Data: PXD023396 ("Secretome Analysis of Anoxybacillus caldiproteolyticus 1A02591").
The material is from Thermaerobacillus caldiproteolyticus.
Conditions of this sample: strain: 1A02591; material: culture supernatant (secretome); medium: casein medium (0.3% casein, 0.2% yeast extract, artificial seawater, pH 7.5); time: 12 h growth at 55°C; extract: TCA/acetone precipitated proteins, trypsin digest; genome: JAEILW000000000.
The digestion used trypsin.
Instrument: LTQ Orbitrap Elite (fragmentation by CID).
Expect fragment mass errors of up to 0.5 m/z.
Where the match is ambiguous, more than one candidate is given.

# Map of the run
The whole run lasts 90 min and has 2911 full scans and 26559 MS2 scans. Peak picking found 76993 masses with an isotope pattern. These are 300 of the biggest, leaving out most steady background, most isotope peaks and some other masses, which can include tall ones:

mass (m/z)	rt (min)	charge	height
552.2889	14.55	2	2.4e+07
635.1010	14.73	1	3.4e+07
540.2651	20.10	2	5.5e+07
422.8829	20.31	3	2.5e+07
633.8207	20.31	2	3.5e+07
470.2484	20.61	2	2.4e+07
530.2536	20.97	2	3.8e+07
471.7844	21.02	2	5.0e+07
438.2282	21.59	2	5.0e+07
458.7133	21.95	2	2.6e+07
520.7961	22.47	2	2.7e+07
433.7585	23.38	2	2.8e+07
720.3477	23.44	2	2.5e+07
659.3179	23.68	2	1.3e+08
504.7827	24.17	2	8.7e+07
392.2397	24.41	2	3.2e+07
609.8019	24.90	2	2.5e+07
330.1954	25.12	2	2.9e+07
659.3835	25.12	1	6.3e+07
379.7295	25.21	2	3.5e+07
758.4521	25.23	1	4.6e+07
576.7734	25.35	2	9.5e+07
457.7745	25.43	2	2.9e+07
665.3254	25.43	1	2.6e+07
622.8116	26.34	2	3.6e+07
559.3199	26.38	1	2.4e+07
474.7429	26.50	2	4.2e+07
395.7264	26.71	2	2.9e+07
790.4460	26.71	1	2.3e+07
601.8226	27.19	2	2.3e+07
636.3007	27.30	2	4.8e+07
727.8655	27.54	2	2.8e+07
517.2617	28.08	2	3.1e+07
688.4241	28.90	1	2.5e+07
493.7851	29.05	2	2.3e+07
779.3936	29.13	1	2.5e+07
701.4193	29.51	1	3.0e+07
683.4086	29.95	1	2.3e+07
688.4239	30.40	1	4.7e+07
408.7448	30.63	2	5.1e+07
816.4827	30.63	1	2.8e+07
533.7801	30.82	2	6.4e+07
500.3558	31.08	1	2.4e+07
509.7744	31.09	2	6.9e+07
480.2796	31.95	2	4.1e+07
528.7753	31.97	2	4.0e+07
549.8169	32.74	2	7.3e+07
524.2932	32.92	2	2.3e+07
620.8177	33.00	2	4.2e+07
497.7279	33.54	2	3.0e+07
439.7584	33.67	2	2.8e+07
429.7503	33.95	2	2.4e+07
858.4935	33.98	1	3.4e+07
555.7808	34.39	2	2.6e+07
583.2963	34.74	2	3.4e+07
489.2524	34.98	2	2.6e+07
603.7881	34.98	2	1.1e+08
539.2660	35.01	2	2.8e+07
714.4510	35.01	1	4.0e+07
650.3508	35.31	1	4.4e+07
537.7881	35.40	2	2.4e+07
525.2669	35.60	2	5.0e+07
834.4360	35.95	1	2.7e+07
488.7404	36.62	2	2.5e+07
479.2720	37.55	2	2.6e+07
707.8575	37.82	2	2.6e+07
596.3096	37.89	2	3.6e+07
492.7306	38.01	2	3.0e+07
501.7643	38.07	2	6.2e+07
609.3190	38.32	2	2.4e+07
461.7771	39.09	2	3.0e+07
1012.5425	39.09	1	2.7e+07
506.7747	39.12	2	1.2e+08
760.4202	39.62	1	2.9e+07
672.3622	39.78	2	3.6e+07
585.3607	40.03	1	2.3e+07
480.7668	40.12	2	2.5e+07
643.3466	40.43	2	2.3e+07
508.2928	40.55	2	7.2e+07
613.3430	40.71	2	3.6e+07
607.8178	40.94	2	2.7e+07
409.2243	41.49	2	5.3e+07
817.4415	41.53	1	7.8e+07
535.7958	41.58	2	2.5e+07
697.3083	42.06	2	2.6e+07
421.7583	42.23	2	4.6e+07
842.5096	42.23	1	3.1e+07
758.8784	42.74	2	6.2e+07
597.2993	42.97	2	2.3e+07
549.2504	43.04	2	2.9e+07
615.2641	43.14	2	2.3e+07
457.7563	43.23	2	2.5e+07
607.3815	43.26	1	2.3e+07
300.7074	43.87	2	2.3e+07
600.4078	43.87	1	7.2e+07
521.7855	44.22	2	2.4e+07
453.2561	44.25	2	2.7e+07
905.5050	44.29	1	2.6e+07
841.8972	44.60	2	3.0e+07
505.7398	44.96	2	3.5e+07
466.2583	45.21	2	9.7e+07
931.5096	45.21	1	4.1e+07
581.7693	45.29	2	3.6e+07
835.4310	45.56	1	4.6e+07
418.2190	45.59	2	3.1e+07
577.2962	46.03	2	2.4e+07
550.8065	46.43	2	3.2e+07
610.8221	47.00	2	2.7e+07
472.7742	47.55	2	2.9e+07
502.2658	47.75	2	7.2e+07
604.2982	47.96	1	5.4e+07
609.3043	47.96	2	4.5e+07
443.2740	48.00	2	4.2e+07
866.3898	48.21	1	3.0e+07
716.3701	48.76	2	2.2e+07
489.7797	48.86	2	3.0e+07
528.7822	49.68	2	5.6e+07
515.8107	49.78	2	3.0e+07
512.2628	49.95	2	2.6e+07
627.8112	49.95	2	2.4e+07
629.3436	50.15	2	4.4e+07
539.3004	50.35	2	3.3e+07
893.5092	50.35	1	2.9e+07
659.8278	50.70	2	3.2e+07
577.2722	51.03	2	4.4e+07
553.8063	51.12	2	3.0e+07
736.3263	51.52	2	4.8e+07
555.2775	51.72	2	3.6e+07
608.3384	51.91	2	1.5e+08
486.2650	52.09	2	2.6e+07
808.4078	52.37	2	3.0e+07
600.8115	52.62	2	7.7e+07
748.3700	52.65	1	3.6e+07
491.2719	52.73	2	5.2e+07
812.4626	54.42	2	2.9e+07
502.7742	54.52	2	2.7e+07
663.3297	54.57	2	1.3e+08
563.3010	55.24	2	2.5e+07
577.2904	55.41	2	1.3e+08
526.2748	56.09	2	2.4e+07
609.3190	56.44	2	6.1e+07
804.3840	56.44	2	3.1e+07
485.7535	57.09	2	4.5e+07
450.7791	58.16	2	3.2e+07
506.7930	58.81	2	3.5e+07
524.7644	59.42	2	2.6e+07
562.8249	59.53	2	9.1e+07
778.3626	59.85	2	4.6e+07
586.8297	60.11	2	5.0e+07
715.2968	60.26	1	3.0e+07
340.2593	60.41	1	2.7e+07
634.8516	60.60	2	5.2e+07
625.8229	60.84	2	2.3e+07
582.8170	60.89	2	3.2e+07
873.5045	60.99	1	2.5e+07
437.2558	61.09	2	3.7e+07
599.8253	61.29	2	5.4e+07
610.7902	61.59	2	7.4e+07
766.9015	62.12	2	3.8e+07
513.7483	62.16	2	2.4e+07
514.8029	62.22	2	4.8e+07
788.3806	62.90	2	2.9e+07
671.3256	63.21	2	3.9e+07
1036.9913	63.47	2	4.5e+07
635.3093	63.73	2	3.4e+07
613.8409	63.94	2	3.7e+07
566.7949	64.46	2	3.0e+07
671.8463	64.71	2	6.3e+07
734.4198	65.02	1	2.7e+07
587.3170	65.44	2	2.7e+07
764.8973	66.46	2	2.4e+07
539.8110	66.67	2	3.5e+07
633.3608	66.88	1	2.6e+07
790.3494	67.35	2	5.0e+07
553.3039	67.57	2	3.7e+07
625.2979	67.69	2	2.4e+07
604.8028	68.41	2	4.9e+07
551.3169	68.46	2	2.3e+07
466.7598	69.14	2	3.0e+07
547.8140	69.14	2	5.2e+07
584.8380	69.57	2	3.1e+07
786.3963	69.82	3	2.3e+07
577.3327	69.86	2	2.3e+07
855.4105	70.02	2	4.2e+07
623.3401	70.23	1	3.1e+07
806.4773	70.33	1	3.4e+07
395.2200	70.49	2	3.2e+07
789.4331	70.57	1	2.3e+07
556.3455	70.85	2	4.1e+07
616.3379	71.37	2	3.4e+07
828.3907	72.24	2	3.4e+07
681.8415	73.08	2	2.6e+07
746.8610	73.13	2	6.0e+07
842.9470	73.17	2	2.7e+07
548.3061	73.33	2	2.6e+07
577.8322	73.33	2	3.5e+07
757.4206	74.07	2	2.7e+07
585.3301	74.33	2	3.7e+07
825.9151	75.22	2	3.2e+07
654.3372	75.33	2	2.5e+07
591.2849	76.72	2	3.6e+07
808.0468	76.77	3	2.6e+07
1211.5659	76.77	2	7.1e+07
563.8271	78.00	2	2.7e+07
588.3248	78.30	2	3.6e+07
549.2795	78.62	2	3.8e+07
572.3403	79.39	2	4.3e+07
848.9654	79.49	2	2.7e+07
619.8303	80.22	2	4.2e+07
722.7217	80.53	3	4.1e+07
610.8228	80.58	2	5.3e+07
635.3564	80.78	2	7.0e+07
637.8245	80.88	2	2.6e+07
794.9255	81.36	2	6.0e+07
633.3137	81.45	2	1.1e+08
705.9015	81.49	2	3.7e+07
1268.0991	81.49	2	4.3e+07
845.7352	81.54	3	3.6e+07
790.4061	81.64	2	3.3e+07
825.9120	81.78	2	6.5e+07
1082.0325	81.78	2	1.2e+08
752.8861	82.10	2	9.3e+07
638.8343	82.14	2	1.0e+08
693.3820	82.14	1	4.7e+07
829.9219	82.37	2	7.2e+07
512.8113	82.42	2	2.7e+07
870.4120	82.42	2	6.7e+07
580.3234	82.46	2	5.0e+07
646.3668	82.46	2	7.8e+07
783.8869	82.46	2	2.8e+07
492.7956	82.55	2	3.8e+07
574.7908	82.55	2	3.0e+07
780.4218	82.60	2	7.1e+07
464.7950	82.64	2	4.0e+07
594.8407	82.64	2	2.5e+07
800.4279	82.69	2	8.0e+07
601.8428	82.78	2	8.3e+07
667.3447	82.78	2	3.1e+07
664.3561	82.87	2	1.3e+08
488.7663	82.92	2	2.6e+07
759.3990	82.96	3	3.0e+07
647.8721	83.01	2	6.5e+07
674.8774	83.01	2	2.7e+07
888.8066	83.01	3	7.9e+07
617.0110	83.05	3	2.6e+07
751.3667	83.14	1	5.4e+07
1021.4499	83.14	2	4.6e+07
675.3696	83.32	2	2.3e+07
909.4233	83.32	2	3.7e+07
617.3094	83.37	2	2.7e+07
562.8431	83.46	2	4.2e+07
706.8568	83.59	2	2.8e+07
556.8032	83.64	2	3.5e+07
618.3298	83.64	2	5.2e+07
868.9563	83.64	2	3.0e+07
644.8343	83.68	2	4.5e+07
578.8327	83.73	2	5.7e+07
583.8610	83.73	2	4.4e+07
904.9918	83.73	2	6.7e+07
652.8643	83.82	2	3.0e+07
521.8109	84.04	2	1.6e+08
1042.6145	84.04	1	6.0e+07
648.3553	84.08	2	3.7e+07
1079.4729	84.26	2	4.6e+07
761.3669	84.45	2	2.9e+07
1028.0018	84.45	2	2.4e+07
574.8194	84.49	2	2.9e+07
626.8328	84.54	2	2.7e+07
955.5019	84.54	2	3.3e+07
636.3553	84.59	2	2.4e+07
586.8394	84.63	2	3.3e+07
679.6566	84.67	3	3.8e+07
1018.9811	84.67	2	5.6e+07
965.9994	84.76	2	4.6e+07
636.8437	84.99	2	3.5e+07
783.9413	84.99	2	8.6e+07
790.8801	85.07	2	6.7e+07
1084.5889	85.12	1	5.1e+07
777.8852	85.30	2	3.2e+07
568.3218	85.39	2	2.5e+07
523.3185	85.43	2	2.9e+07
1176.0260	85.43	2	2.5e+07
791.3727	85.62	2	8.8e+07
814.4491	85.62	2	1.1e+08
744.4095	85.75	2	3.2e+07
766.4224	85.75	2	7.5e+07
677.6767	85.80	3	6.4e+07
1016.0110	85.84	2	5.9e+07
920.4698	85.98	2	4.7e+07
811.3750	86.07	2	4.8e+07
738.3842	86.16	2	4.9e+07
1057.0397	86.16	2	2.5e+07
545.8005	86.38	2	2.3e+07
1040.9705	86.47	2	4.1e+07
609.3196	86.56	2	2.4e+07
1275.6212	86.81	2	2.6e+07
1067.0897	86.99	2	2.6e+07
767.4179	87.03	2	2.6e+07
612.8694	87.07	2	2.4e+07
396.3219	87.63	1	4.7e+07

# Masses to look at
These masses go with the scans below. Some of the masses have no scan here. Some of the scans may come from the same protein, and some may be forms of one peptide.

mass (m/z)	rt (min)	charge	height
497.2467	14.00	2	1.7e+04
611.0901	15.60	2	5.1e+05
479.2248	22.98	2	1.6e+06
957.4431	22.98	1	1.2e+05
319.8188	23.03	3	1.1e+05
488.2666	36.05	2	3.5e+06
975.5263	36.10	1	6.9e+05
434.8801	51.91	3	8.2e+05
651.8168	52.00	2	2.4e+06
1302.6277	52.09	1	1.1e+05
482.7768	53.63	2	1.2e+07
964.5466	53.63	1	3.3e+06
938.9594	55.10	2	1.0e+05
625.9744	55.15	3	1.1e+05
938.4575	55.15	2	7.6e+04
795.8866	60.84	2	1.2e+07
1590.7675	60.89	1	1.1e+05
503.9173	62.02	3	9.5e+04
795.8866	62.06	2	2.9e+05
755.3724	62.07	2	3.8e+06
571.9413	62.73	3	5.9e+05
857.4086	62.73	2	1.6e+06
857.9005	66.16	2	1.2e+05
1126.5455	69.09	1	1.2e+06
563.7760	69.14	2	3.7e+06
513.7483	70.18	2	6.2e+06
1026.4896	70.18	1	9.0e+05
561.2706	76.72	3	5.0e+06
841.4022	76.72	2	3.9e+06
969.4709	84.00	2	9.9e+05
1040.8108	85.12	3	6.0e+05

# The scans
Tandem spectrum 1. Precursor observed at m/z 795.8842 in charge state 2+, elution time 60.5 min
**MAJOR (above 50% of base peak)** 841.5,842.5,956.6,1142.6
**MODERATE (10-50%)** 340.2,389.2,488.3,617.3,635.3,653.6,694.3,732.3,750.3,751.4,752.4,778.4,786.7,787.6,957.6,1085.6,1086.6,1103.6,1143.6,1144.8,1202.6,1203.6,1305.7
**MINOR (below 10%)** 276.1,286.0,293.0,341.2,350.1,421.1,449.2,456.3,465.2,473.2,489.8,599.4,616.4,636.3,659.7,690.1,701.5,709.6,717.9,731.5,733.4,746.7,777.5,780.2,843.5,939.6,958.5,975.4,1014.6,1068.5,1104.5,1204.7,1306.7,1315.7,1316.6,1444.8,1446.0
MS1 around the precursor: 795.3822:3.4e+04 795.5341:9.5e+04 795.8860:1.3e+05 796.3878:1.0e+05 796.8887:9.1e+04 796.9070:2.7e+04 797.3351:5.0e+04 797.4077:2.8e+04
Ion assignments: 276.1 [y2], 389.2 [y3], 616.4 [y5], 841.5 [y7], 956.6 [y8], 1085.6 [y9], 1142.6 [y10], 1305.7 [y11], 653.6 [y11^2], 717.9 [y12^2], 746.7 [y13^2], 286.0 [b3], 449.2 [b4], 635.3 [b6], 750.3 [b7], 975.4 [b9], 1103.6 [b10], 1202.6 [b11], 1315.7 [b12], 1444.8 [b13], 599.4 [y5-17], 939.6 [y8-17], 1068.5 [y9-17], 617.3 [b6-18], 732.3 [b7-18], 488.3 [b5-18 or y4], 786.7 [p-18^2], 636.3 [b6 M+1], 733.4 [b7-18 M+1], 842.5 [y7 M+1], 957.6 [y8 M+1], 1086.6 [y9 M+1], 1104.5 [b10 M+1], 1143.6 [y10 M+1], 1203.6 [b11 M+1], 1306.7 [y11 M+1], 1316.6 [b12 M+1], 1446.0 [b13 M+1]
Top hit: VGEYGEDPQQVLEK
Confidence: 99%
Also possible: -
From: oligo-1,6-glucosidase (HNR31_001490, A0A7W0C023, Thermaerobacillus caldiproteolyticus)

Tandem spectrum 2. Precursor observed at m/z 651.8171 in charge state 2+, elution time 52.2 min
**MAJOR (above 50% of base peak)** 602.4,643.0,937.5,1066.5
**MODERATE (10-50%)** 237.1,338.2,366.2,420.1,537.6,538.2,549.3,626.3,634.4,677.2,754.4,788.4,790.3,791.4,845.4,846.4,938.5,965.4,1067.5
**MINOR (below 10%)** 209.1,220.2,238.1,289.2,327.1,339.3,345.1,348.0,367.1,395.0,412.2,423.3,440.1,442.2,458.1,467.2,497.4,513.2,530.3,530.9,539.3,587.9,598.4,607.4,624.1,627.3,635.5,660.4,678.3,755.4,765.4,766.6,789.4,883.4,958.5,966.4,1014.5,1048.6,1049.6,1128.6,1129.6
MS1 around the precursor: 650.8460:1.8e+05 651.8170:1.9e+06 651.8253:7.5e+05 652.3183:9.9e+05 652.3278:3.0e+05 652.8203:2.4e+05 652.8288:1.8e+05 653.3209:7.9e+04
Ion assignments: 289.2 [y2], 420.1 [y3], 549.3 [y4], 677.2 [y5], 790.3 [y6], 937.5 [y7], 1066.5 [y8], 602.4 [y9^2], 237.1 [b2], 366.2 [b3], 513.2 [b4], 626.3 [b5], 754.4 [b6], 883.4 [b7], 1014.5 [b8], 1128.6 [b9], 1048.6 [y8-18], 209.1 [a2], 338.2 [a3], 643.0 [p-18^2], 367.1 [b3 M+1], 627.3 [b5 M+1], 678.3 [y5 M+1], 755.4 [b6 M+1], 791.4 [y6 M+1], 938.5 [y7 M+1], 1067.5 [y8 M+1]
Top hit: VHEFLQEMNR
Confidence: 99%
Also possible: -
From: oligo-1,6-glucosidase (HNR31_001490, A0A7W0C023, Thermaerobacillus caldiproteolyticus)

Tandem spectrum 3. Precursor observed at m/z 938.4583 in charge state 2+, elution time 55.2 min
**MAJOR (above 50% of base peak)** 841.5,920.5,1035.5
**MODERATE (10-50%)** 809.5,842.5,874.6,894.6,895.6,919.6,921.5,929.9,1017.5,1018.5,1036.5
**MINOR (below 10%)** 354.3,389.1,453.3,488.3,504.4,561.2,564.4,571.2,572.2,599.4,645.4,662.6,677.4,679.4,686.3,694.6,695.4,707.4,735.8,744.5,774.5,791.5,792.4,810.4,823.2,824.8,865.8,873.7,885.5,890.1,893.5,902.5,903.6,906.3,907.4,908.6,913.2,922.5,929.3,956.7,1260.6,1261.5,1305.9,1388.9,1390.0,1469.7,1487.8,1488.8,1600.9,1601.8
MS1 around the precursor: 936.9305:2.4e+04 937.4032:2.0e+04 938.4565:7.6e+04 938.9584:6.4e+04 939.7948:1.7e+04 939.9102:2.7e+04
Relative to scan 1, this peptide measures about 285.15 Da heavier. Recurring here: that scan's y7 and y8. Moved by the same mass: that scan's b6 to 920.5 (b8 here), b7 to 1035.5 (b9 here), b9 to 1260.6 (b11 here), b11 to 1487.8 (b13 here), b12 to 1600.9 (b14 here).
Ion assignments: 488.3 [y4], 744.5 [y6], 841.5 [y7], 956.7 [y8], 791.5 [b7], 920.5 [b8], 1035.5 [b9], 1260.6 [b11], 1487.8 [b13], 1600.9 [b14], 599.4 [y5-17], 774.5 [b7-17], 902.5 [b8-18], 1017.5 [b9-18], 1469.7 [b13-18], 842.5 [y7 M+1], 921.5 [b8 M+1], 1036.5 [b9 M+1], 1261.5 [b11 M+1], 1488.8 [b13 M+1], 1601.8 [b14 M+1]
Top hit: ERVGEYGEDPQQVLEK
Confidence: 99%
Also possible: -
From: oligo-1,6-glucosidase (HNR31_001490, A0A7W0C023, Thermaerobacillus caldiproteolyticus)

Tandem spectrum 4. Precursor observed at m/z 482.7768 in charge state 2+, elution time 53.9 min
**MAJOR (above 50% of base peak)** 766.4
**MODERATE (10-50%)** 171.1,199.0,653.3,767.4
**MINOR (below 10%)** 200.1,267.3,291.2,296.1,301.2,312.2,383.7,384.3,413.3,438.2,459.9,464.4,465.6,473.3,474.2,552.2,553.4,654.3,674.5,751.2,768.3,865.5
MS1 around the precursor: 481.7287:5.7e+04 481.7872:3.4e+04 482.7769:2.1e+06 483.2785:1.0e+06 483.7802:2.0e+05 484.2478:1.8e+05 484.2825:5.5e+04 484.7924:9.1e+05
Ion assignments: 438.2 [y4], 552.2 [y5], 653.3 [y6], 766.4 [y7], 383.7 [y7^2], 199.0 [b2], 312.2 [b3], 413.3 [b4], 171.1 [a2], 654.3 [y6 M+1], 767.4 [y7 M+1]
Top hit: VVITNFSGK
Confidence: 99%
Also possible: -
From: oligo-1,6-glucosidase (HNR31_001490, A0A7W0C023, Thermaerobacillus caldiproteolyticus)

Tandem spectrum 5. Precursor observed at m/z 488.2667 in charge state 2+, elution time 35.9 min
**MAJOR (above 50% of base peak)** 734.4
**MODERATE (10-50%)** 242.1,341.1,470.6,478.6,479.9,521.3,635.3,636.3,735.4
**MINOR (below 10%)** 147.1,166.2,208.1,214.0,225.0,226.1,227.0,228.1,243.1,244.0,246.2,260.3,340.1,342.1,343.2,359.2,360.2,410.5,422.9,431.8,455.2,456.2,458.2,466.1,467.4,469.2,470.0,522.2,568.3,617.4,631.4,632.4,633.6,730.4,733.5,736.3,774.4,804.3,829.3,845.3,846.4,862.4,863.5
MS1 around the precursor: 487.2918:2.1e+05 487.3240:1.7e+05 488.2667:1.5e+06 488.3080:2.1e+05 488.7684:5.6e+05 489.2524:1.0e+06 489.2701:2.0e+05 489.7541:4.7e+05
Ion assignments: 521.3 [y4], 635.3 [y5], 734.4 [y6], 862.4 [y7], 431.8 [y7^2], 242.1 [b2], 341.1 [b3], 455.2 [b4], 845.3 [y7-17], 225.0 [b2-17], 214.0 [a2], 479.9 [p-17^2], 456.2 [b4 M+1], 522.2 [y4 M+1], 636.3 [y5 M+1], 735.4 [y6 M+1], 846.4 [y7-17 M+1], 863.5 [y7 M+1]
Top hit: IQVNPNYK
Confidence: 99%
Also possible: -
From: oligo-1,6-glucosidase (HNR31_001490, A0A7W0C023, Thermaerobacillus caldiproteolyticus)

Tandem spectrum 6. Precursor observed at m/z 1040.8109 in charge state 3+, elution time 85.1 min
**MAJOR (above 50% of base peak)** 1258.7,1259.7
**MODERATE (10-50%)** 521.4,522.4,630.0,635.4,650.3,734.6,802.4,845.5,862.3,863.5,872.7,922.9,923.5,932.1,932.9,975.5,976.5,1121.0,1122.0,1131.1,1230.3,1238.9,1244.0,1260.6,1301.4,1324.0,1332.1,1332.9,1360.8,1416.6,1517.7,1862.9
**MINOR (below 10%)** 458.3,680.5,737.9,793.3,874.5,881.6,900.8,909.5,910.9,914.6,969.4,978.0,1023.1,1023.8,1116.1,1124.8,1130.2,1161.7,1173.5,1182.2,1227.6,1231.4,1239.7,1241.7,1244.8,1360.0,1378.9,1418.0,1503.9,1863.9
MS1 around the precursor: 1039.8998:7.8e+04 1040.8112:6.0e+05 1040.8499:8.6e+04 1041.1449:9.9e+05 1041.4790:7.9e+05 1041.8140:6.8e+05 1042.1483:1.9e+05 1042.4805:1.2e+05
Relative to scan 5, this peptide measures about 2144.89 Da heavier. The peaks in common include that scan's y4, y5, y6 and y7.
Ion assignments: 521.4 [y4], 635.4 [y5], 734.6 [y6], 862.3 [y7], 975.5 [y8], 1161.7 [y9], 1258.7 [y10], 630.0 [y10^2], 680.5 [y11^2], 1416.6 [y12], 1517.7 [y13], 1238.9 [y22^2], 1332.1 [y23^2], 458.3 [b4], 874.5 [b7], 1227.6 [b10], 802.4 [b14^2], 881.6 [b16^2], 1862.9 [b17], 932.1 [b17^2], 1130.2 [b20^2], 1244.0 [b22^2], 845.5 [y7-17], 1241.7 [y10-17], 1230.3 [y22-18^2], 922.9 [b17-18^2], 863.5 [y7 M+1], 1259.7 [y10 M+1], 1863.9 [b17 M+1]
Top hit: TPMQWDDSEHAGFTTGTPWIQVNPNYK
Confidence: 99%
Also possible: -
From: oligo-1,6-glucosidase (HNR31_001490, A0A7W0C023, Thermaerobacillus caldiproteolyticus)

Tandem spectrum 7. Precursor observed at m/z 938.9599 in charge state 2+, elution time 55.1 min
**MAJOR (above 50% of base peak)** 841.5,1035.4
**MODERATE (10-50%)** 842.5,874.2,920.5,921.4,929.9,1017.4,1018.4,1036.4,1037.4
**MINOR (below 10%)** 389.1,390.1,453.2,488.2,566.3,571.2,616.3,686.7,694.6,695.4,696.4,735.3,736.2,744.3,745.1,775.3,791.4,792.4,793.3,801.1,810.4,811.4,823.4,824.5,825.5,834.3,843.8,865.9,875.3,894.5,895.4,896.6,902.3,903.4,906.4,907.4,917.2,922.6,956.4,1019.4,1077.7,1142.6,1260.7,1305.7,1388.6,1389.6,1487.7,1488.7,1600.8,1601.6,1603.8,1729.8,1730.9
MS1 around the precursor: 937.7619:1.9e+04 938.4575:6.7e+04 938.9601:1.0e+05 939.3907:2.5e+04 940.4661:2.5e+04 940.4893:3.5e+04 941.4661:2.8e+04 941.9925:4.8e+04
Ion assignments: 389.1 [y3], 488.2 [y4], 616.3 [y5], 841.5 [y7], 956.4 [y8], 1142.6 [y10], 1305.7 [y11], 874.2 [y15^2], 571.2 [b5], 791.4 [b7], 920.5 [b8], 1035.4 [b9], 1388.6 [b12], 1487.7 [b13], 1600.8 [b14], 823.4 [y7-18], 824.5 [y7-17], 902.3 [b8-18], 903.4 [b8-17], 1017.4 [b9-18], 929.9 [p-18^2], 825.5 [y7-17 M+1], 842.5 [y7 M+1], 1036.4 [b9 M+1], 1389.6 [b12 M+1], 1488.7 [b13 M+1], 1601.6 [b14 M+1]
Top hit: ERVGEYGEDPQQVLEK via the M+1 peak
Confidence: 99%
Also possible: -
From: oligo-1,6-glucosidase (HNR31_001490, A0A7W0C023, Thermaerobacillus caldiproteolyticus)

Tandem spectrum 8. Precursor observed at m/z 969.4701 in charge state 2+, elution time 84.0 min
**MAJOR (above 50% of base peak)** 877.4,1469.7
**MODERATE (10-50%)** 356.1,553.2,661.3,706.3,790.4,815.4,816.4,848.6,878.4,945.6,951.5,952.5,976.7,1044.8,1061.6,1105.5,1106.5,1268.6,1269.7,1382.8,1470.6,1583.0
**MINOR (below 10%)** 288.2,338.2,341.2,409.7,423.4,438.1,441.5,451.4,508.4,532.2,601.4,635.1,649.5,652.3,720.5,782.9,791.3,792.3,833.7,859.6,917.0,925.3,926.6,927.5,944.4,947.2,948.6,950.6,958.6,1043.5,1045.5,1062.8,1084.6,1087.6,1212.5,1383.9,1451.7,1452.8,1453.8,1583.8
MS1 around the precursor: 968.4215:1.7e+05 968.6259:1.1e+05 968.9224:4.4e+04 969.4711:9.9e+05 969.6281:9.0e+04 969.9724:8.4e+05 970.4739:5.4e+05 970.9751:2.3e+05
Ion assignments: 288.2 [y2], 532.2 [y4], 661.3 [y5], 790.4 [y6], 877.4 [y7], 1105.5 [y9], 553.2 [y9^2], 1268.6 [y10], 1382.8 [y11], 1469.7 [y12], 848.6 [y14^2], 356.1 [b3], 1061.6 [b9], 1087.6 [y9-18], 1451.7 [y12-18], 782.9 [y13-18^2], 338.2 [b3-18], 451.4 [b4-18], 652.3 [b6-18], 815.4 [b7-18], 944.4 [b8-18], 945.6 [b8-17], 1043.5 [b9-18], 441.5 [a4], 791.3 [y6 M+1], 878.4 [y7 M+1], 1062.8 [b9 M+1], 1106.5 [y9 M+1], 1269.7 [y10 M+1], 1383.9 [y11 M+1], 1470.6 [y12 M+1]
Top hit: ELLISNYEVSEEEDLR
Confidence: 99%
Also possible: -
From: oligo-1,6-glucosidase (HNR31_001490, A0A7W0C023, Thermaerobacillus caldiproteolyticus)

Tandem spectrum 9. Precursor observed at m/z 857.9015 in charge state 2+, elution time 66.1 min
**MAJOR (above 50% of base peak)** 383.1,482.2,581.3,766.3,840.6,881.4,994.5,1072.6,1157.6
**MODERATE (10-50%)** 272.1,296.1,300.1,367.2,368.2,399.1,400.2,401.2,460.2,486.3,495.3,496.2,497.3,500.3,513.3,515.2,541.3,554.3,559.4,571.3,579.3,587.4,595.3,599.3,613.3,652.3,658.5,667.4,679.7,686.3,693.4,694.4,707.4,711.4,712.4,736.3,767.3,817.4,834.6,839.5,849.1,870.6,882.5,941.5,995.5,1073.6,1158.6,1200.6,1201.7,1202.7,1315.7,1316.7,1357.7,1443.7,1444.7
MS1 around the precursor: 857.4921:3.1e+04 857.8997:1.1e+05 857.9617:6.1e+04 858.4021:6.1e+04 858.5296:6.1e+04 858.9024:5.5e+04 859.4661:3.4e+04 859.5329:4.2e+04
Ion assignments: 272.1 [y2], 400.2 [y3], 515.2 [y4], 652.3 [y5], 766.3 [y6], 881.4 [y7], 994.5 [y8], 1157.6 [y9], 579.3 [y9^2], 1357.7 [y11], 736.3 [y12^2], 1200.6 [b10], 1315.7 [b11], 658.5 [b11^2], 1443.7 [b12], 541.3 [b5-17], 817.4 [b7-17], 693.4 [a6], 849.1 [p-18^2], 401.2 [y3 M+1], 767.3 [y6 M+1], 882.5 [y7 M+1], 995.5 [y8 M+1], 1158.6 [y9 M+1], 1316.7 [b11 M+1], 1444.7 [b12 M+1]
Top hit: GWNSLYLN[Deamidated]NHDQPR
Confidence: 65%
Also possible: GWNSLYLNN[Deamidated]HDQPR (35%)
From: oligo-1,6-glucosidase (HNR31_001490, A0A7W0C023, Thermaerobacillus caldiproteolyticus)

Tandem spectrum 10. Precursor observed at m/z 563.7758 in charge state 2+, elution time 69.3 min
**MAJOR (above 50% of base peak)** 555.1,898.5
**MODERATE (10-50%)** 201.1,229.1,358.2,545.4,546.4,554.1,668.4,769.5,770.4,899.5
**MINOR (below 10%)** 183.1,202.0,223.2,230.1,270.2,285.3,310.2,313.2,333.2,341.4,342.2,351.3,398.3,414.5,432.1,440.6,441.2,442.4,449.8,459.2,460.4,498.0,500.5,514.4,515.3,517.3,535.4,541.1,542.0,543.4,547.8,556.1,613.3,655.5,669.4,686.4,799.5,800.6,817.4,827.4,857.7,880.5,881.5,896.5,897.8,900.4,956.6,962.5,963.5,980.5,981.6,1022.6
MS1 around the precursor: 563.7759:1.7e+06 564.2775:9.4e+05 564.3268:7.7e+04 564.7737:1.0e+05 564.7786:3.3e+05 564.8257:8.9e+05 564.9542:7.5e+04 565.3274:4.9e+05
Ion assignments: 310.2 [y2], 441.2 [y3], 668.4 [y5], 769.5 [y6], 898.5 [y7], 449.8 [y7^2], 229.1 [b2], 358.2 [b3], 459.2 [b4], 686.4 [b6], 817.4 [b7], 980.5 [b8], 880.5 [y7-18], 963.5 [b8-17], 201.1 [a2], 555.1 [p-18^2], 442.4 [y3 M+1], 460.4 [b4 M+1], 770.4 [y6 M+1], 899.5 [y7 M+1], 981.6 [b8 M+1]
Top hit: DIETLNMYK
Confidence: 99%
Also possible: -
From: oligo-1,6-glucosidase (HNR31_001490, A0A7W0C023, Thermaerobacillus caldiproteolyticus)

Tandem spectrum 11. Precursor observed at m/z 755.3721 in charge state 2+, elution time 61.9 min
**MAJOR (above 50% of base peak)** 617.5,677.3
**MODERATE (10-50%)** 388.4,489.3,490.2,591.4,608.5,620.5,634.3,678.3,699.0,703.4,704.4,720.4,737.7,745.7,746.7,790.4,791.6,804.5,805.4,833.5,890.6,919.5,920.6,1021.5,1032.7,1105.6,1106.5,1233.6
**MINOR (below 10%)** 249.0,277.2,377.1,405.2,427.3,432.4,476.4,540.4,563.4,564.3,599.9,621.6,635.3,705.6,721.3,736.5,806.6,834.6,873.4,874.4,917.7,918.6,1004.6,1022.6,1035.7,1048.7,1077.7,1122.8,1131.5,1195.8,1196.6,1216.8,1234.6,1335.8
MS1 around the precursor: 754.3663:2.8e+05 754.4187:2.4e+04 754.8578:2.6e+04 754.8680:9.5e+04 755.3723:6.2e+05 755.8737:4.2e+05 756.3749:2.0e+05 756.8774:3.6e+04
Ion assignments: 388.4 [y3], 489.3 [y4], 620.5 [y5], 677.3 [y6], 790.4 [y7], 919.5 [y8], 1105.6 [y10], 1233.6 [y11], 617.5 [y11^2], 699.0 [y12^2], 277.2 [b2], 405.2 [b3], 591.4 [b5], 720.4 [b6], 833.5 [b7], 1021.5 [b9], 1335.8 [b12], 608.5 [y11-18^2], 703.4 [b6-17], 873.4 [b8-17], 249.0 [a2], 563.4 [a5], 805.4 [a7], 490.2 [y4 M+1], 621.6 [y5 M+1], 678.3 [y6 M+1], 721.3 [b6 M+1], 791.6 [y7 M+1], 834.6 [b7 M+1], 920.6 [y8 M+1], 1022.6 [b9 M+1], 1106.5 [y10 M+1], 1234.6 [y11 M+1]
Top hit: IYQGEELGMTNVR
Confidence: 99%
Also possible: -
From: oligo-1,6-glucosidase (HNR31_001490, A0A7W0C023, Thermaerobacillus caldiproteolyticus)

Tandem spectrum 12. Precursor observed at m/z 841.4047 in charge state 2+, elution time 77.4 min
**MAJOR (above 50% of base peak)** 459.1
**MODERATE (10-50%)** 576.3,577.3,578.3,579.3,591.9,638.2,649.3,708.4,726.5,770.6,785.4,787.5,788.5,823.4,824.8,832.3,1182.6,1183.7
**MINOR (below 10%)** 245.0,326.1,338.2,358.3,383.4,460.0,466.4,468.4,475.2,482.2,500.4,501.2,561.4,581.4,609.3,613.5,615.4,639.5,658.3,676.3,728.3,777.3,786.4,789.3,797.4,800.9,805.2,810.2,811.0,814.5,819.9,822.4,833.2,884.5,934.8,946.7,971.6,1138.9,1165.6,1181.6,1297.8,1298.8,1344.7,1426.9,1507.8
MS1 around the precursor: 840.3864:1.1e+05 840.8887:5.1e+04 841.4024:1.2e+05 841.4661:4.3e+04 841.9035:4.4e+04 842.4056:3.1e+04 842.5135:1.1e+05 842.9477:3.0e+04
Ion assignments: 338.2 [y2], 501.2 [y3], 638.2 [y4], 785.4 [y5], 884.5 [y6], 971.6 [y7], 1182.6 [y9], 591.9 [y9^2], 1297.8 [y10], 649.3 [y10^2], 770.6 [y12^2], 500.4 [b5], 1181.6 [b11], 1344.7 [b12], 1507.8 [b13], 1165.6 [y9-17], 482.2 [b5-18], 832.3 [p-18^2], 786.4 [y5 M+1], 1183.7 [y9 M+1], 1298.8 [y10 M+1]
Top hit: AALEDPNSVFHYYR
Confidence: 99%
Also possible: -
From: oligo-1,6-glucosidase (HNR31_001490, A0A7W0C023, Thermaerobacillus caldiproteolyticus)

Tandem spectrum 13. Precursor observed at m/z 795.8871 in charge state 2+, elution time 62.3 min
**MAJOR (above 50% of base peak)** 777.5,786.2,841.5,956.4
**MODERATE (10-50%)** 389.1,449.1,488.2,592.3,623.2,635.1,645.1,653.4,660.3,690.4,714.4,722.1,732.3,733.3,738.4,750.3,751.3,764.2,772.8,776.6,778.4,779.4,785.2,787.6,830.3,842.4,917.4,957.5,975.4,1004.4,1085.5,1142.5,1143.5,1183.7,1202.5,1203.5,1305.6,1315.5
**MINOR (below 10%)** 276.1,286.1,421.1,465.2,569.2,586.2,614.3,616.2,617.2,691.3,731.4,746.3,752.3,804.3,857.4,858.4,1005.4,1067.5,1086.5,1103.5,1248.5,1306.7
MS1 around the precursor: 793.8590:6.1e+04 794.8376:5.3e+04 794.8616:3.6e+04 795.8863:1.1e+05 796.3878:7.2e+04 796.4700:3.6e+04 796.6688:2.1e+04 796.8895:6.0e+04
Same precursor as scan 1, but 2 min later. Recurring here: scan 1's y5, y7, y8, y9, y10, y11, y11^2 and y13^2.
Ion assignments: 276.1 [y2], 389.1 [y3], 488.2 [y4], 616.2 [y5], 841.5 [y7], 956.4 [y8], 1085.5 [y9], 1142.5 [y10], 1305.6 [y11], 653.4 [y11^2], 746.3 [y13^2], 286.1 [b3], 449.1 [b4], 635.1 [b6], 750.3 [b7], 975.4 [b9], 1103.5 [b10], 1202.5 [b11], 1315.5 [b12], 1067.5 [y9-18], 617.2 [b6-18], 732.3 [b7-18], 421.1 [a4], 733.3 [b7-18 M+1], 751.3 [b7 M+1], 842.4 [y7 M+1], 957.5 [y8 M+1], 1086.5 [y9 M+1], 1143.5 [y10 M+1], 1203.5 [b11 M+1], 1306.7 [y11 M+1]
Top hit: VGEYGEDPQQVLEK
Confidence: 99%
Also possible: -
From: oligo-1,6-glucosidase (HNR31_001490, A0A7W0C023, Thermaerobacillus caldiproteolyticus)

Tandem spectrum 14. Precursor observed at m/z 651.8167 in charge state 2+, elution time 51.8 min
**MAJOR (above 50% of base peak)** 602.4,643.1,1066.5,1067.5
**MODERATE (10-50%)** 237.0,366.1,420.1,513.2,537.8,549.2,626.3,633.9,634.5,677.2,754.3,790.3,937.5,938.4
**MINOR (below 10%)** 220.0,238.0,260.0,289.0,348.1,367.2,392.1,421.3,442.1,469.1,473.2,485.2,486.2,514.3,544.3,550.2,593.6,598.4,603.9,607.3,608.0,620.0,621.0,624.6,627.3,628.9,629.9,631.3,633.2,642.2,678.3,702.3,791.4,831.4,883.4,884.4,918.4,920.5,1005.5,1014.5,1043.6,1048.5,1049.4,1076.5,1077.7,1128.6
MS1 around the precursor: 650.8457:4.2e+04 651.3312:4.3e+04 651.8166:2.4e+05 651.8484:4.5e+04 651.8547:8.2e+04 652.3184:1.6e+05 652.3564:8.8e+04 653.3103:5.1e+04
Same precursor as scan 2 and at about the same time. Recurring here: that scan's y2, y3, y4, y5, y6, y7, y8 and y9^2.
Ion assignments: 289.0 [y2], 420.1 [y3], 549.2 [y4], 677.2 [y5], 790.3 [y6], 937.5 [y7], 469.1 [y7^2], 1066.5 [y8], 602.4 [y9^2], 237.0 [b2], 366.1 [b3], 513.2 [b4], 626.3 [b5], 754.3 [b6], 883.4 [b7], 1014.5 [b8], 1128.6 [b9], 920.5 [y7-17], 1048.5 [y8-18], 348.1 [b3-18], 485.2 [a4], 643.1 [p-18^2], 367.2 [b3 M+1], 421.3 [y3 M+1], 514.3 [b4 M+1], 550.2 [y4 M+1], 627.3 [b5 M+1], 678.3 [y5 M+1], 791.4 [y6 M+1], 884.4 [b7 M+1], 938.4 [y7 M+1], 1067.5 [y8 M+1]
Top hit: VHEFLQEMNR
Confidence: 99%
Also possible: -
From: oligo-1,6-glucosidase (HNR31_001490, A0A7W0C023, Thermaerobacillus caldiproteolyticus)

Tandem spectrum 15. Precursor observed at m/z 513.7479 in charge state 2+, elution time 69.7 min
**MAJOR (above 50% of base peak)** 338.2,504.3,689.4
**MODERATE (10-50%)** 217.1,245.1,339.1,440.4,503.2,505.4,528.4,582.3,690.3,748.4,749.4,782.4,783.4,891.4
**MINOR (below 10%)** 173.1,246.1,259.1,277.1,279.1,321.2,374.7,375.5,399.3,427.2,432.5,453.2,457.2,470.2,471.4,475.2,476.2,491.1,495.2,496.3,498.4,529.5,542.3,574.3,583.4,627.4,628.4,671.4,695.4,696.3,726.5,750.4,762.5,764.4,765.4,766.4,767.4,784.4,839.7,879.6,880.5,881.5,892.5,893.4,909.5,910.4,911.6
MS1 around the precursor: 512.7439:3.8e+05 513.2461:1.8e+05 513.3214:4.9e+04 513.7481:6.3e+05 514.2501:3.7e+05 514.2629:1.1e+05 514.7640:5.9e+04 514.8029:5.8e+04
Ion assignments: 338.2 [y2], 453.2 [y3], 582.3 [y4], 695.4 [y5], 782.4 [y6], 440.4 [y7^2], 245.1 [b2], 574.3 [b5], 689.4 [b6], 321.2 [y2-17], 764.4 [y6-18], 427.2 [b4-18], 671.4 [b6-18], 217.1 [a2], 504.3 [p-18^2], 583.4 [y4 M+1], 690.3 [b6 M+1], 696.3 [y5 M+1], 783.4 [y6 M+1]
Top hit: FPSIEDYR
Confidence: 99%
Also possible: -
From: oligo-1,6-glucosidase (HNR31_001490, A0A7W0C023, Thermaerobacillus caldiproteolyticus)

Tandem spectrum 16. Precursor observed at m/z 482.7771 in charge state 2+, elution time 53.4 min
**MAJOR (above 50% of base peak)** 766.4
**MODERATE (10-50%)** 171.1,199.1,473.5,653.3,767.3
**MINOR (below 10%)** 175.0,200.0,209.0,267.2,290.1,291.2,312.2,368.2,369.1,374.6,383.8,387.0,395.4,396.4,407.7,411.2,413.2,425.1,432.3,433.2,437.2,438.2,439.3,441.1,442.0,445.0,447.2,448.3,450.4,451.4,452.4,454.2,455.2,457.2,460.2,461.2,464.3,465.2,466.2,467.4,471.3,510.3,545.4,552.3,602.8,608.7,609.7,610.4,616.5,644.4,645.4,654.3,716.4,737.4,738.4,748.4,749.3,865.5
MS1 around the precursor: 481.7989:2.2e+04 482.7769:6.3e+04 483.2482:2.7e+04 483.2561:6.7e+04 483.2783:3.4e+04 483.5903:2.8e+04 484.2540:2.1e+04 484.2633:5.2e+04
The same precursor as scan 4 and at about the same time. Recurring here: scan 4's b2, b3, b4, y4, y5, y6, y7 and y7^2.
Ion assignments: 291.2 [y3], 438.2 [y4], 552.3 [y5], 653.3 [y6], 766.4 [y7], 383.8 [y7^2], 865.5 [y8], 199.1 [b2], 312.2 [b3], 413.2 [b4], 748.4 [y7-18], 171.1 [a2], 473.5 [p-18^2], 654.3 [y6 M+1], 767.3 [y7 M+1]
Top hit: VVITNFSGK
Confidence: 99%
Also possible: -
From: oligo-1,6-glucosidase (HNR31_001490, A0A7W0C023, Thermaerobacillus caldiproteolyticus)

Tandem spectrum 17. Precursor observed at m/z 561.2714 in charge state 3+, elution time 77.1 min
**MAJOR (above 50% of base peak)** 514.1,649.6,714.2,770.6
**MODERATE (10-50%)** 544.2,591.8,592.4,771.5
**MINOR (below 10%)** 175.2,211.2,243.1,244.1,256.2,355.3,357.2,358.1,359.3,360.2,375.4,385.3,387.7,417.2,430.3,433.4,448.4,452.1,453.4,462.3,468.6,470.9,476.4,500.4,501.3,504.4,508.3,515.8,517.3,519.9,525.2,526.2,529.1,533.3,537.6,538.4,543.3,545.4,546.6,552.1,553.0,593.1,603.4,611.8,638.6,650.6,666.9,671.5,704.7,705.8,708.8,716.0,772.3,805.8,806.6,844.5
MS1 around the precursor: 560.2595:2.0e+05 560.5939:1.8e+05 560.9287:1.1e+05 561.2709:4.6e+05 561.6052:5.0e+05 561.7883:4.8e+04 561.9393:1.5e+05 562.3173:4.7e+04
The same neutral mass as scan 12, in a different charge state and at about the same time. Recurring here: that scan's b5, y10^2 and y12^2.
Ion assignments: 543.3 [y8^2], 649.6 [y10^2], 714.2 [y11^2], 770.6 [y12^2], 256.2 [b3], 385.3 [b4], 500.4 [b5], 514.1 [y12^3 or b10-18^2], 591.8 [b11^2 or y9^2]
Top hit: AALEDPNSVFHYYR
Confidence: 99%
Also possible: -
From: oligo-1,6-glucosidase (HNR31_001490, A0A7W0C023, Thermaerobacillus caldiproteolyticus)

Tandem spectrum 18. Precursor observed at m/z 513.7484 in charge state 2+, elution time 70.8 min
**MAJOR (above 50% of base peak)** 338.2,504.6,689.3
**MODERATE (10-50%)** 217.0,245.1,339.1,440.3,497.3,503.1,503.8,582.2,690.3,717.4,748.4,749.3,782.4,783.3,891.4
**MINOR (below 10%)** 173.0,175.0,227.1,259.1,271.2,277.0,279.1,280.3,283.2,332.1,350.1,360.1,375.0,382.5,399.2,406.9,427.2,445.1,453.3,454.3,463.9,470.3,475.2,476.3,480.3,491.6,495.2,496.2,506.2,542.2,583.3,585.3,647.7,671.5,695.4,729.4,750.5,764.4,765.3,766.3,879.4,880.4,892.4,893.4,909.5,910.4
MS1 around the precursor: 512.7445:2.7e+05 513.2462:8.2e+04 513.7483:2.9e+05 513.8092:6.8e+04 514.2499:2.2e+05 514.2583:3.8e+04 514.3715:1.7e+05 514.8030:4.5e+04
Same precursor as scan 15. Recurring here: scan 15's b2, b6, y2, y3, y4, y5, y6 and y7^2.
Ion assignments: 175.0 [y1], 338.2 [y2], 453.3 [y3], 582.2 [y4], 695.4 [y5], 782.4 [y6], 879.4 [y7], 440.3 [y7^2], 245.1 [b2], 332.1 [b3], 689.3 [b6], 764.4 [y6-18], 227.1 [b2-18], 427.2 [b4-18], 217.0 [a2], 504.6 [p-18^2], 583.3 [y4 M+1], 690.3 [b6 M+1], 783.3 [y6 M+1], 880.4 [y7 M+1]
Top hit: FPSIEDYR
Confidence: 99%
Also possible: -
From: oligo-1,6-glucosidase (HNR31_001490, A0A7W0C023, Thermaerobacillus caldiproteolyticus)

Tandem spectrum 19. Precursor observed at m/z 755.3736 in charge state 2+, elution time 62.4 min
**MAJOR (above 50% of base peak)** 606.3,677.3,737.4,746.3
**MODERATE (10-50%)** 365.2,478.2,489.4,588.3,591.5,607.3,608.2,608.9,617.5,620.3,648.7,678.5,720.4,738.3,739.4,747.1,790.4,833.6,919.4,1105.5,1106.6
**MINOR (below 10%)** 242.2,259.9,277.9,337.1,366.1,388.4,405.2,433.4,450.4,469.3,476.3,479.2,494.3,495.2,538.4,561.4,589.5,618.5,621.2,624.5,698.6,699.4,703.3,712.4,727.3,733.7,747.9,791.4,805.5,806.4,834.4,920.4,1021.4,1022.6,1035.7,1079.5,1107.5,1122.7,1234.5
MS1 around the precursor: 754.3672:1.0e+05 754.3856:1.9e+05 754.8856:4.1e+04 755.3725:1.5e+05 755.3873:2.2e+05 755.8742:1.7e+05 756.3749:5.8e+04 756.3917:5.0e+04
Same precursor as scan 11. The peaks in common include scan 11's y3, y4, y5, y6, y7, y8, y10 and y11^2.
Ion assignments: 388.4 [y3], 489.4 [y4], 620.3 [y5], 677.3 [y6], 790.4 [y7], 919.4 [y8], 1105.5 [y10], 617.5 [y11^2], 405.2 [b3], 591.5 [b5], 720.4 [b6], 833.6 [b7], 1021.4 [b9], 1122.7 [b10], 703.3 [b6-17], 746.3 [p-18^2], 621.2 [y5 M+1], 678.5 [y6 M+1], 791.4 [y7 M+1], 834.4 [b7 M+1], 920.4 [y8 M+1], 1022.6 [b9 M+1], 1106.6 [y10 M+1]
Top hit: IYQGEELGMTNVR
Confidence: 99%
Also possible: -
From: oligo-1,6-glucosidase (HNR31_001490, A0A7W0C023, Thermaerobacillus caldiproteolyticus)

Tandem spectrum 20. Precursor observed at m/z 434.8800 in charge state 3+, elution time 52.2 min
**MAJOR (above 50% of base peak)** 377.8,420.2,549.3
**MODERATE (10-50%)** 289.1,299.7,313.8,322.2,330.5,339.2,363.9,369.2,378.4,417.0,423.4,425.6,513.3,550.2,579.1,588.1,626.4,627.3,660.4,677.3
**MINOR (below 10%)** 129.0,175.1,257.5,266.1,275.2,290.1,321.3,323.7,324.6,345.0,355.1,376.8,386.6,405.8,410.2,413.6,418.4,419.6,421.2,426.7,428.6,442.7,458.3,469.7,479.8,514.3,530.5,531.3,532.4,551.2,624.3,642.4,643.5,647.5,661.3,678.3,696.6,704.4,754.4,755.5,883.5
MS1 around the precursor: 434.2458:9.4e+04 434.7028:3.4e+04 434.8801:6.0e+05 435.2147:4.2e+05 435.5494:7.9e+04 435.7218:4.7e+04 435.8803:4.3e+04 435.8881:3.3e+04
Same neutral mass as scan 14, at another charge and at about the same time. The peaks in common include that scan's b4, b5, b6, b7, y2, y3, y4 and y5.
Ion assignments: 175.1 [y1], 289.1 [y2], 420.2 [y3], 549.3 [y4], 677.3 [y5], 339.2 [y5^2], 513.3 [b4], 626.4 [b5], 313.8 [b5^2], 754.4 [b6], 377.8 [b6^2], 883.5 [b7], 531.3 [y4-18], 421.2 [y3 M+1], 514.3 [b4 M+1], 532.4 [y4-18 M+1], 550.2 [y4 M+1], 627.3 [b5 M+1], 678.3 [y5 M+1], 755.5 [b6 M+1]
Top hit: VHEFLQEMNR
Confidence: 99%
Also possible: -
From: oligo-1,6-glucosidase (HNR31_001490, A0A7W0C023, Thermaerobacillus caldiproteolyticus)

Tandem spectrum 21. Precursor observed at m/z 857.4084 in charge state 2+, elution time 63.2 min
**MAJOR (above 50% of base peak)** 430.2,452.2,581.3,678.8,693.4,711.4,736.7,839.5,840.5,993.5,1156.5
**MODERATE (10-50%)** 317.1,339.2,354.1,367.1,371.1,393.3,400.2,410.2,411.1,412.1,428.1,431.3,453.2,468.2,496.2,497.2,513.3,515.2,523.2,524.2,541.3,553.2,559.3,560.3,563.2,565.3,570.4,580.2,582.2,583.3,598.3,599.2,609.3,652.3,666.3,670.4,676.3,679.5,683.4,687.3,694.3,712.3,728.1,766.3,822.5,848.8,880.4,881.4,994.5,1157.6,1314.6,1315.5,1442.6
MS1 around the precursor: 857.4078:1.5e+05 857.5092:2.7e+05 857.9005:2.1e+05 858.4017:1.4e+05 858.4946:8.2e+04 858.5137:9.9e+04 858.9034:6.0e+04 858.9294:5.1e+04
Ion assignments: 400.2 [y3], 515.2 [y4], 652.3 [y5], 766.3 [y6], 880.4 [y7], 993.5 [y8], 1156.5 [y9], 678.8 [y11^2], 1314.6 [b11], 1442.6 [b12], 428.1 [b4-17], 541.3 [b5-17], 693.4 [a6], 881.4 [y7 M+1], 994.5 [y8 M+1], 1157.6 [y9 M+1]
Top hit: GWNSLYLNNHDQPR
Confidence: 99%
Also possible: -
From: oligo-1,6-glucosidase (HNR31_001490, A0A7W0C023, Thermaerobacillus caldiproteolyticus)

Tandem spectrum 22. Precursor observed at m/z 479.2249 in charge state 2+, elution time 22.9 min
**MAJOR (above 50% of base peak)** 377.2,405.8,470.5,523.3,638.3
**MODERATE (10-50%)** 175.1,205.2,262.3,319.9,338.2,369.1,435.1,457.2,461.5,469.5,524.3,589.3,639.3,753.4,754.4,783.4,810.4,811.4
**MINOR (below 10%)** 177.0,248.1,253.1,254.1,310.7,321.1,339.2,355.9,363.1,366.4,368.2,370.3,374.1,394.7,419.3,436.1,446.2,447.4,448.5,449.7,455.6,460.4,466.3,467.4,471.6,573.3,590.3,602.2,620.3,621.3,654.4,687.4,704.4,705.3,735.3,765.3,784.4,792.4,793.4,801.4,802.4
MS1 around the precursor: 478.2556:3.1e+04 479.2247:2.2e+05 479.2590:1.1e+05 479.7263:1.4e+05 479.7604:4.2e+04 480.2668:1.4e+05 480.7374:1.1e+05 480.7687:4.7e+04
Ion assignments: 175.1 [y1], 338.2 [y2], 466.3 [y3], 523.3 [y4], 262.3 [y4^2], 638.3 [y5], 753.4 [y6], 377.2 [y6^2], 810.4 [y7], 405.8 [y7^2], 205.2 [b2], 435.1 [b4], 783.4 [b7], 735.3 [y6-18], 792.4 [y7-18], 602.2 [b6-18], 765.3 [b7-18], 177.0 [a2], 319.9 [y5^2 or b3], 620.3 [b6 or y5-18], 470.5 [p-18^2], 436.1 [b4 M+1], 524.3 [y4 M+1], 639.3 [y5 M+1], 754.4 [y6 M+1], 784.4 [b7 M+1], 811.4 [y7 M+1]
Top hit: FGDDGKYR
Confidence: 99%
Also possible: -
From: oligo-1,6-glucosidase (HNR31_001490, A0A7W0C023, Thermaerobacillus caldiproteolyticus)

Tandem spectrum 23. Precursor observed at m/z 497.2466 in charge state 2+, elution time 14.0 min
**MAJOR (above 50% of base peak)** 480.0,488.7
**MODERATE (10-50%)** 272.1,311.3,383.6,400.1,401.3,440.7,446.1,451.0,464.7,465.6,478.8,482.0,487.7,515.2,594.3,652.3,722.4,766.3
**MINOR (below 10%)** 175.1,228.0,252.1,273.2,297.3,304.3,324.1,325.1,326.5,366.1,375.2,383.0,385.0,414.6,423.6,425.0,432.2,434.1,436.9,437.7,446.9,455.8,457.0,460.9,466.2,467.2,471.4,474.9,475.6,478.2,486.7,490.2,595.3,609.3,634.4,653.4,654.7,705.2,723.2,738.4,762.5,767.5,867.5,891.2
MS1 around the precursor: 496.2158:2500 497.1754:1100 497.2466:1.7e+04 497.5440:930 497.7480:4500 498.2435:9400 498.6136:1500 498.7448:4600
Against scan 21, the neutral mass is about 720.32 Da lighter. The peaks in common include that scan's y3, y4, y5 and y6. Moved by the same mass: scan 21's b11 to 594.3 (b5 here), b12 to 722.4 (b6 here).
Ion assignments: 175.1 [y1], 272.1 [y2], 400.1 [y3], 515.2 [y4], 652.3 [y5], 766.3 [y6], 383.6 [y6^2], 440.7 [y7^2], 594.3 [b5], 722.4 [b6], 634.4 [y5-18], 324.1 [b3-18], 705.2 [b6-17], 401.3 [y3 M+1], 595.3 [b5 M+1], 653.4 [y5 M+1], 723.2 [b6 M+1], 767.5 [y6 M+1]
Top hit: LNNHDQPR
Confidence: 99%
Also possible: -
From: oligo-1,6-glucosidase (HNR31_001490, A0A7W0C023, Thermaerobacillus caldiproteolyticus)

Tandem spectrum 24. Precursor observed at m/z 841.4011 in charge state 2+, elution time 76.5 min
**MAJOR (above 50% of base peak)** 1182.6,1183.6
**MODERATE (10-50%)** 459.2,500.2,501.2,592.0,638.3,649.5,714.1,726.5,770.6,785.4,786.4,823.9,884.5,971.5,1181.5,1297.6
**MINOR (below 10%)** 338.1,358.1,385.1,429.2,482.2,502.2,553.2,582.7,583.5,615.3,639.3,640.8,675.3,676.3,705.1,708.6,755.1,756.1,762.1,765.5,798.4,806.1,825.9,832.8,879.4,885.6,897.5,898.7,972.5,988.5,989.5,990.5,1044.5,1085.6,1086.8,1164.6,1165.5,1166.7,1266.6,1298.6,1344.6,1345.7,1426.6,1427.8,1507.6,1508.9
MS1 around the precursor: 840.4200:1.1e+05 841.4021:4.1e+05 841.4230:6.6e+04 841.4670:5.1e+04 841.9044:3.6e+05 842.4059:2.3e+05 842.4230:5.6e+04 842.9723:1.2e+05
Same neutral mass as scan 17, in a different charge state. Shared peaks include that scan's b4, b5, y10^2, y11^2 and y12^2.
Ion assignments: 338.1 [y2], 501.2 [y3], 638.3 [y4], 785.4 [y5], 884.5 [y6], 971.5 [y7], 1085.6 [y8], 1182.6 [y9], 592.0 [y9^2], 1297.6 [y10], 649.5 [y10^2], 1426.6 [y11], 714.1 [y11^2], 770.6 [y12^2], 806.1 [y13^2], 385.1 [b4], 500.2 [b5], 798.4 [b8], 897.5 [b9], 1044.5 [b10], 1181.5 [b11], 1344.6 [b12], 1507.6 [b13], 1165.5 [y9-17], 482.2 [b5-18], 879.4 [b9-18], 502.2 [y3 M+1], 639.3 [y4 M+1], 786.4 [y5 M+1], 885.6 [y6 M+1], 898.7 [b9 M+1], 972.5 [y7 M+1], 1086.8 [y8 M+1], 1183.6 [y9 M+1], 1298.6 [y10 M+1], 1345.7 [b12 M+1], 1427.8 [y11 M+1]
Top hit: AALEDPNSVFHYYR
Confidence: 99%
Also possible: -
From: oligo-1,6-glucosidase (HNR31_001490, A0A7W0C023, Thermaerobacillus caldiproteolyticus)

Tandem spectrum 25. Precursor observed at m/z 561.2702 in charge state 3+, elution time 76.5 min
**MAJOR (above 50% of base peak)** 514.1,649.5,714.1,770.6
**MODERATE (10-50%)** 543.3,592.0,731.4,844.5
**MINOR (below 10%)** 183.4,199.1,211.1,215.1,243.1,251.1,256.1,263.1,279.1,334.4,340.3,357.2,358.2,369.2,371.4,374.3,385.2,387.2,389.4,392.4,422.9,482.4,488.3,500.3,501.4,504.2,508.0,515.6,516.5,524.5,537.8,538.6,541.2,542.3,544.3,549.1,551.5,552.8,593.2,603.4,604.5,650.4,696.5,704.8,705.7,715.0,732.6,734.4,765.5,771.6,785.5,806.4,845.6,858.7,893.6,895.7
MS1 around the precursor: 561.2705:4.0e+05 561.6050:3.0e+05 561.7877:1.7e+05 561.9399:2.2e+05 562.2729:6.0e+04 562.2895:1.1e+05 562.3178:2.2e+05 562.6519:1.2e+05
Same neutral mass as scan 24, at another charge and at about the same time. The peaks in common include scan 24's b4, b5, y9^2, y10^2, y11^2 and y12^2.
Ion assignments: 543.3 [y8^2], 592.0 [y9^2], 649.5 [y10^2], 714.1 [y11^2], 770.6 [y12^2], 256.1 [b3], 385.2 [b4], 500.3 [b5], 514.1 [y12^3 or b10-18^2]
Top hit: AALEDPNSVFHYYR
Confidence: 99%
Also possible: -
From: oligo-1,6-glucosidase (HNR31_001490, A0A7W0C023, Thermaerobacillus caldiproteolyticus)

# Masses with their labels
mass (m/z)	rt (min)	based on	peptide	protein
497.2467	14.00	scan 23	LNNHDQPR	oligo-1,6-glucosidase (A0A7W0C023)
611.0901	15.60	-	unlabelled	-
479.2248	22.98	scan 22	FGDDGKYR	oligo-1,6-glucosidase (A0A7W0C023)
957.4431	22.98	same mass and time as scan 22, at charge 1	FGDDGKYR	oligo-1,6-glucosidase (A0A7W0C023)
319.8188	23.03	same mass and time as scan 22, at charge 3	FGDDGKYR	oligo-1,6-glucosidase (A0A7W0C023)
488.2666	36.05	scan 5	IQVNPNYK	oligo-1,6-glucosidase (A0A7W0C023)
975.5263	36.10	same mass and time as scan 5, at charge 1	IQVNPNYK	oligo-1,6-glucosidase (A0A7W0C023)
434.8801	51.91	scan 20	VHEFLQEMNR	oligo-1,6-glucosidase (A0A7W0C023)
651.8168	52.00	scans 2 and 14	VHEFLQEMNR	oligo-1,6-glucosidase (A0A7W0C023)
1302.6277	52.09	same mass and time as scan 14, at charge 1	VHEFLQEMNR	oligo-1,6-glucosidase (A0A7W0C023)
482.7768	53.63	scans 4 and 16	VVITNFSGK	oligo-1,6-glucosidase (A0A7W0C023)
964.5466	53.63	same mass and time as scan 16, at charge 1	VVITNFSGK	oligo-1,6-glucosidase (A0A7W0C023)
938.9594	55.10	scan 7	ERVGEYGEDPQQVLEK via the M+1 peak	oligo-1,6-glucosidase (A0A7W0C023)
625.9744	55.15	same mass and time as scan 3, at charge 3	ERVGEYGEDPQQVLEK	oligo-1,6-glucosidase (A0A7W0C023)
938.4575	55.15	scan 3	ERVGEYGEDPQQVLEK	oligo-1,6-glucosidase (A0A7W0C023)
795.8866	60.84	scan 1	VGEYGEDPQQVLEK	oligo-1,6-glucosidase (A0A7W0C023)
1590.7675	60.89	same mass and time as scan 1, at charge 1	VGEYGEDPQQVLEK	oligo-1,6-glucosidase (A0A7W0C023)
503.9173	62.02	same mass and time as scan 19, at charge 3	IYQGEELGMTNVR	oligo-1,6-glucosidase (A0A7W0C023)
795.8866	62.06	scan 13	VGEYGEDPQQVLEK	oligo-1,6-glucosidase (A0A7W0C023)
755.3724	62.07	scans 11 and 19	IYQGEELGMTNVR	oligo-1,6-glucosidase (A0A7W0C023)
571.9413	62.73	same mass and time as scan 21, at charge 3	GWNSLYLNNHDQPR	oligo-1,6-glucosidase (A0A7W0C023)
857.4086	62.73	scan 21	GWNSLYLNNHDQPR	oligo-1,6-glucosidase (A0A7W0C023)
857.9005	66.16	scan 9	GWNSLYLN[Deamidated]NHDQPR (site uncertain)	oligo-1,6-glucosidase (A0A7W0C023)
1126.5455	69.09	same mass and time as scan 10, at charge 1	DIETLNMYK	oligo-1,6-glucosidase (A0A7W0C023)
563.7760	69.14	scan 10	DIETLNMYK	oligo-1,6-glucosidase (A0A7W0C023)
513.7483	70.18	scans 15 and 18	FPSIEDYR	oligo-1,6-glucosidase (A0A7W0C023)
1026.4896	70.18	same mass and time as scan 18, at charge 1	FPSIEDYR	oligo-1,6-glucosidase (A0A7W0C023)
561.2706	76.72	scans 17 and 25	AALEDPNSVFHYYR	oligo-1,6-glucosidase (A0A7W0C023)
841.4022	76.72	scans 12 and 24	AALEDPNSVFHYYR	oligo-1,6-glucosidase (A0A7W0C023)
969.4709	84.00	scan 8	ELLISNYEVSEEEDLR	oligo-1,6-glucosidase (A0A7W0C023)
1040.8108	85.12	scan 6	TPMQWDDSEHAGFTTGTPWIQVNPNYK	oligo-1,6-glucosidase (A0A7W0C023)

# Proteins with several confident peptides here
- Scans 1, 2, 3, 4, 5, 6, 7, 8, 9, 10, 11, 12, 13, 14, 15, 16, 17, 18, 19, 20, 21, 22, 23, 24 and 25: 14 peptides of oligo-1,6-glucosidase (HNR31_001490, A0A7W0C023, Thermaerobacillus caldiproteolyticus). These scans cover residues 234-243, 320-333, 338-345, 365-410, 421-447, 453-466, 506-514 and 530-545 of its 560 residues.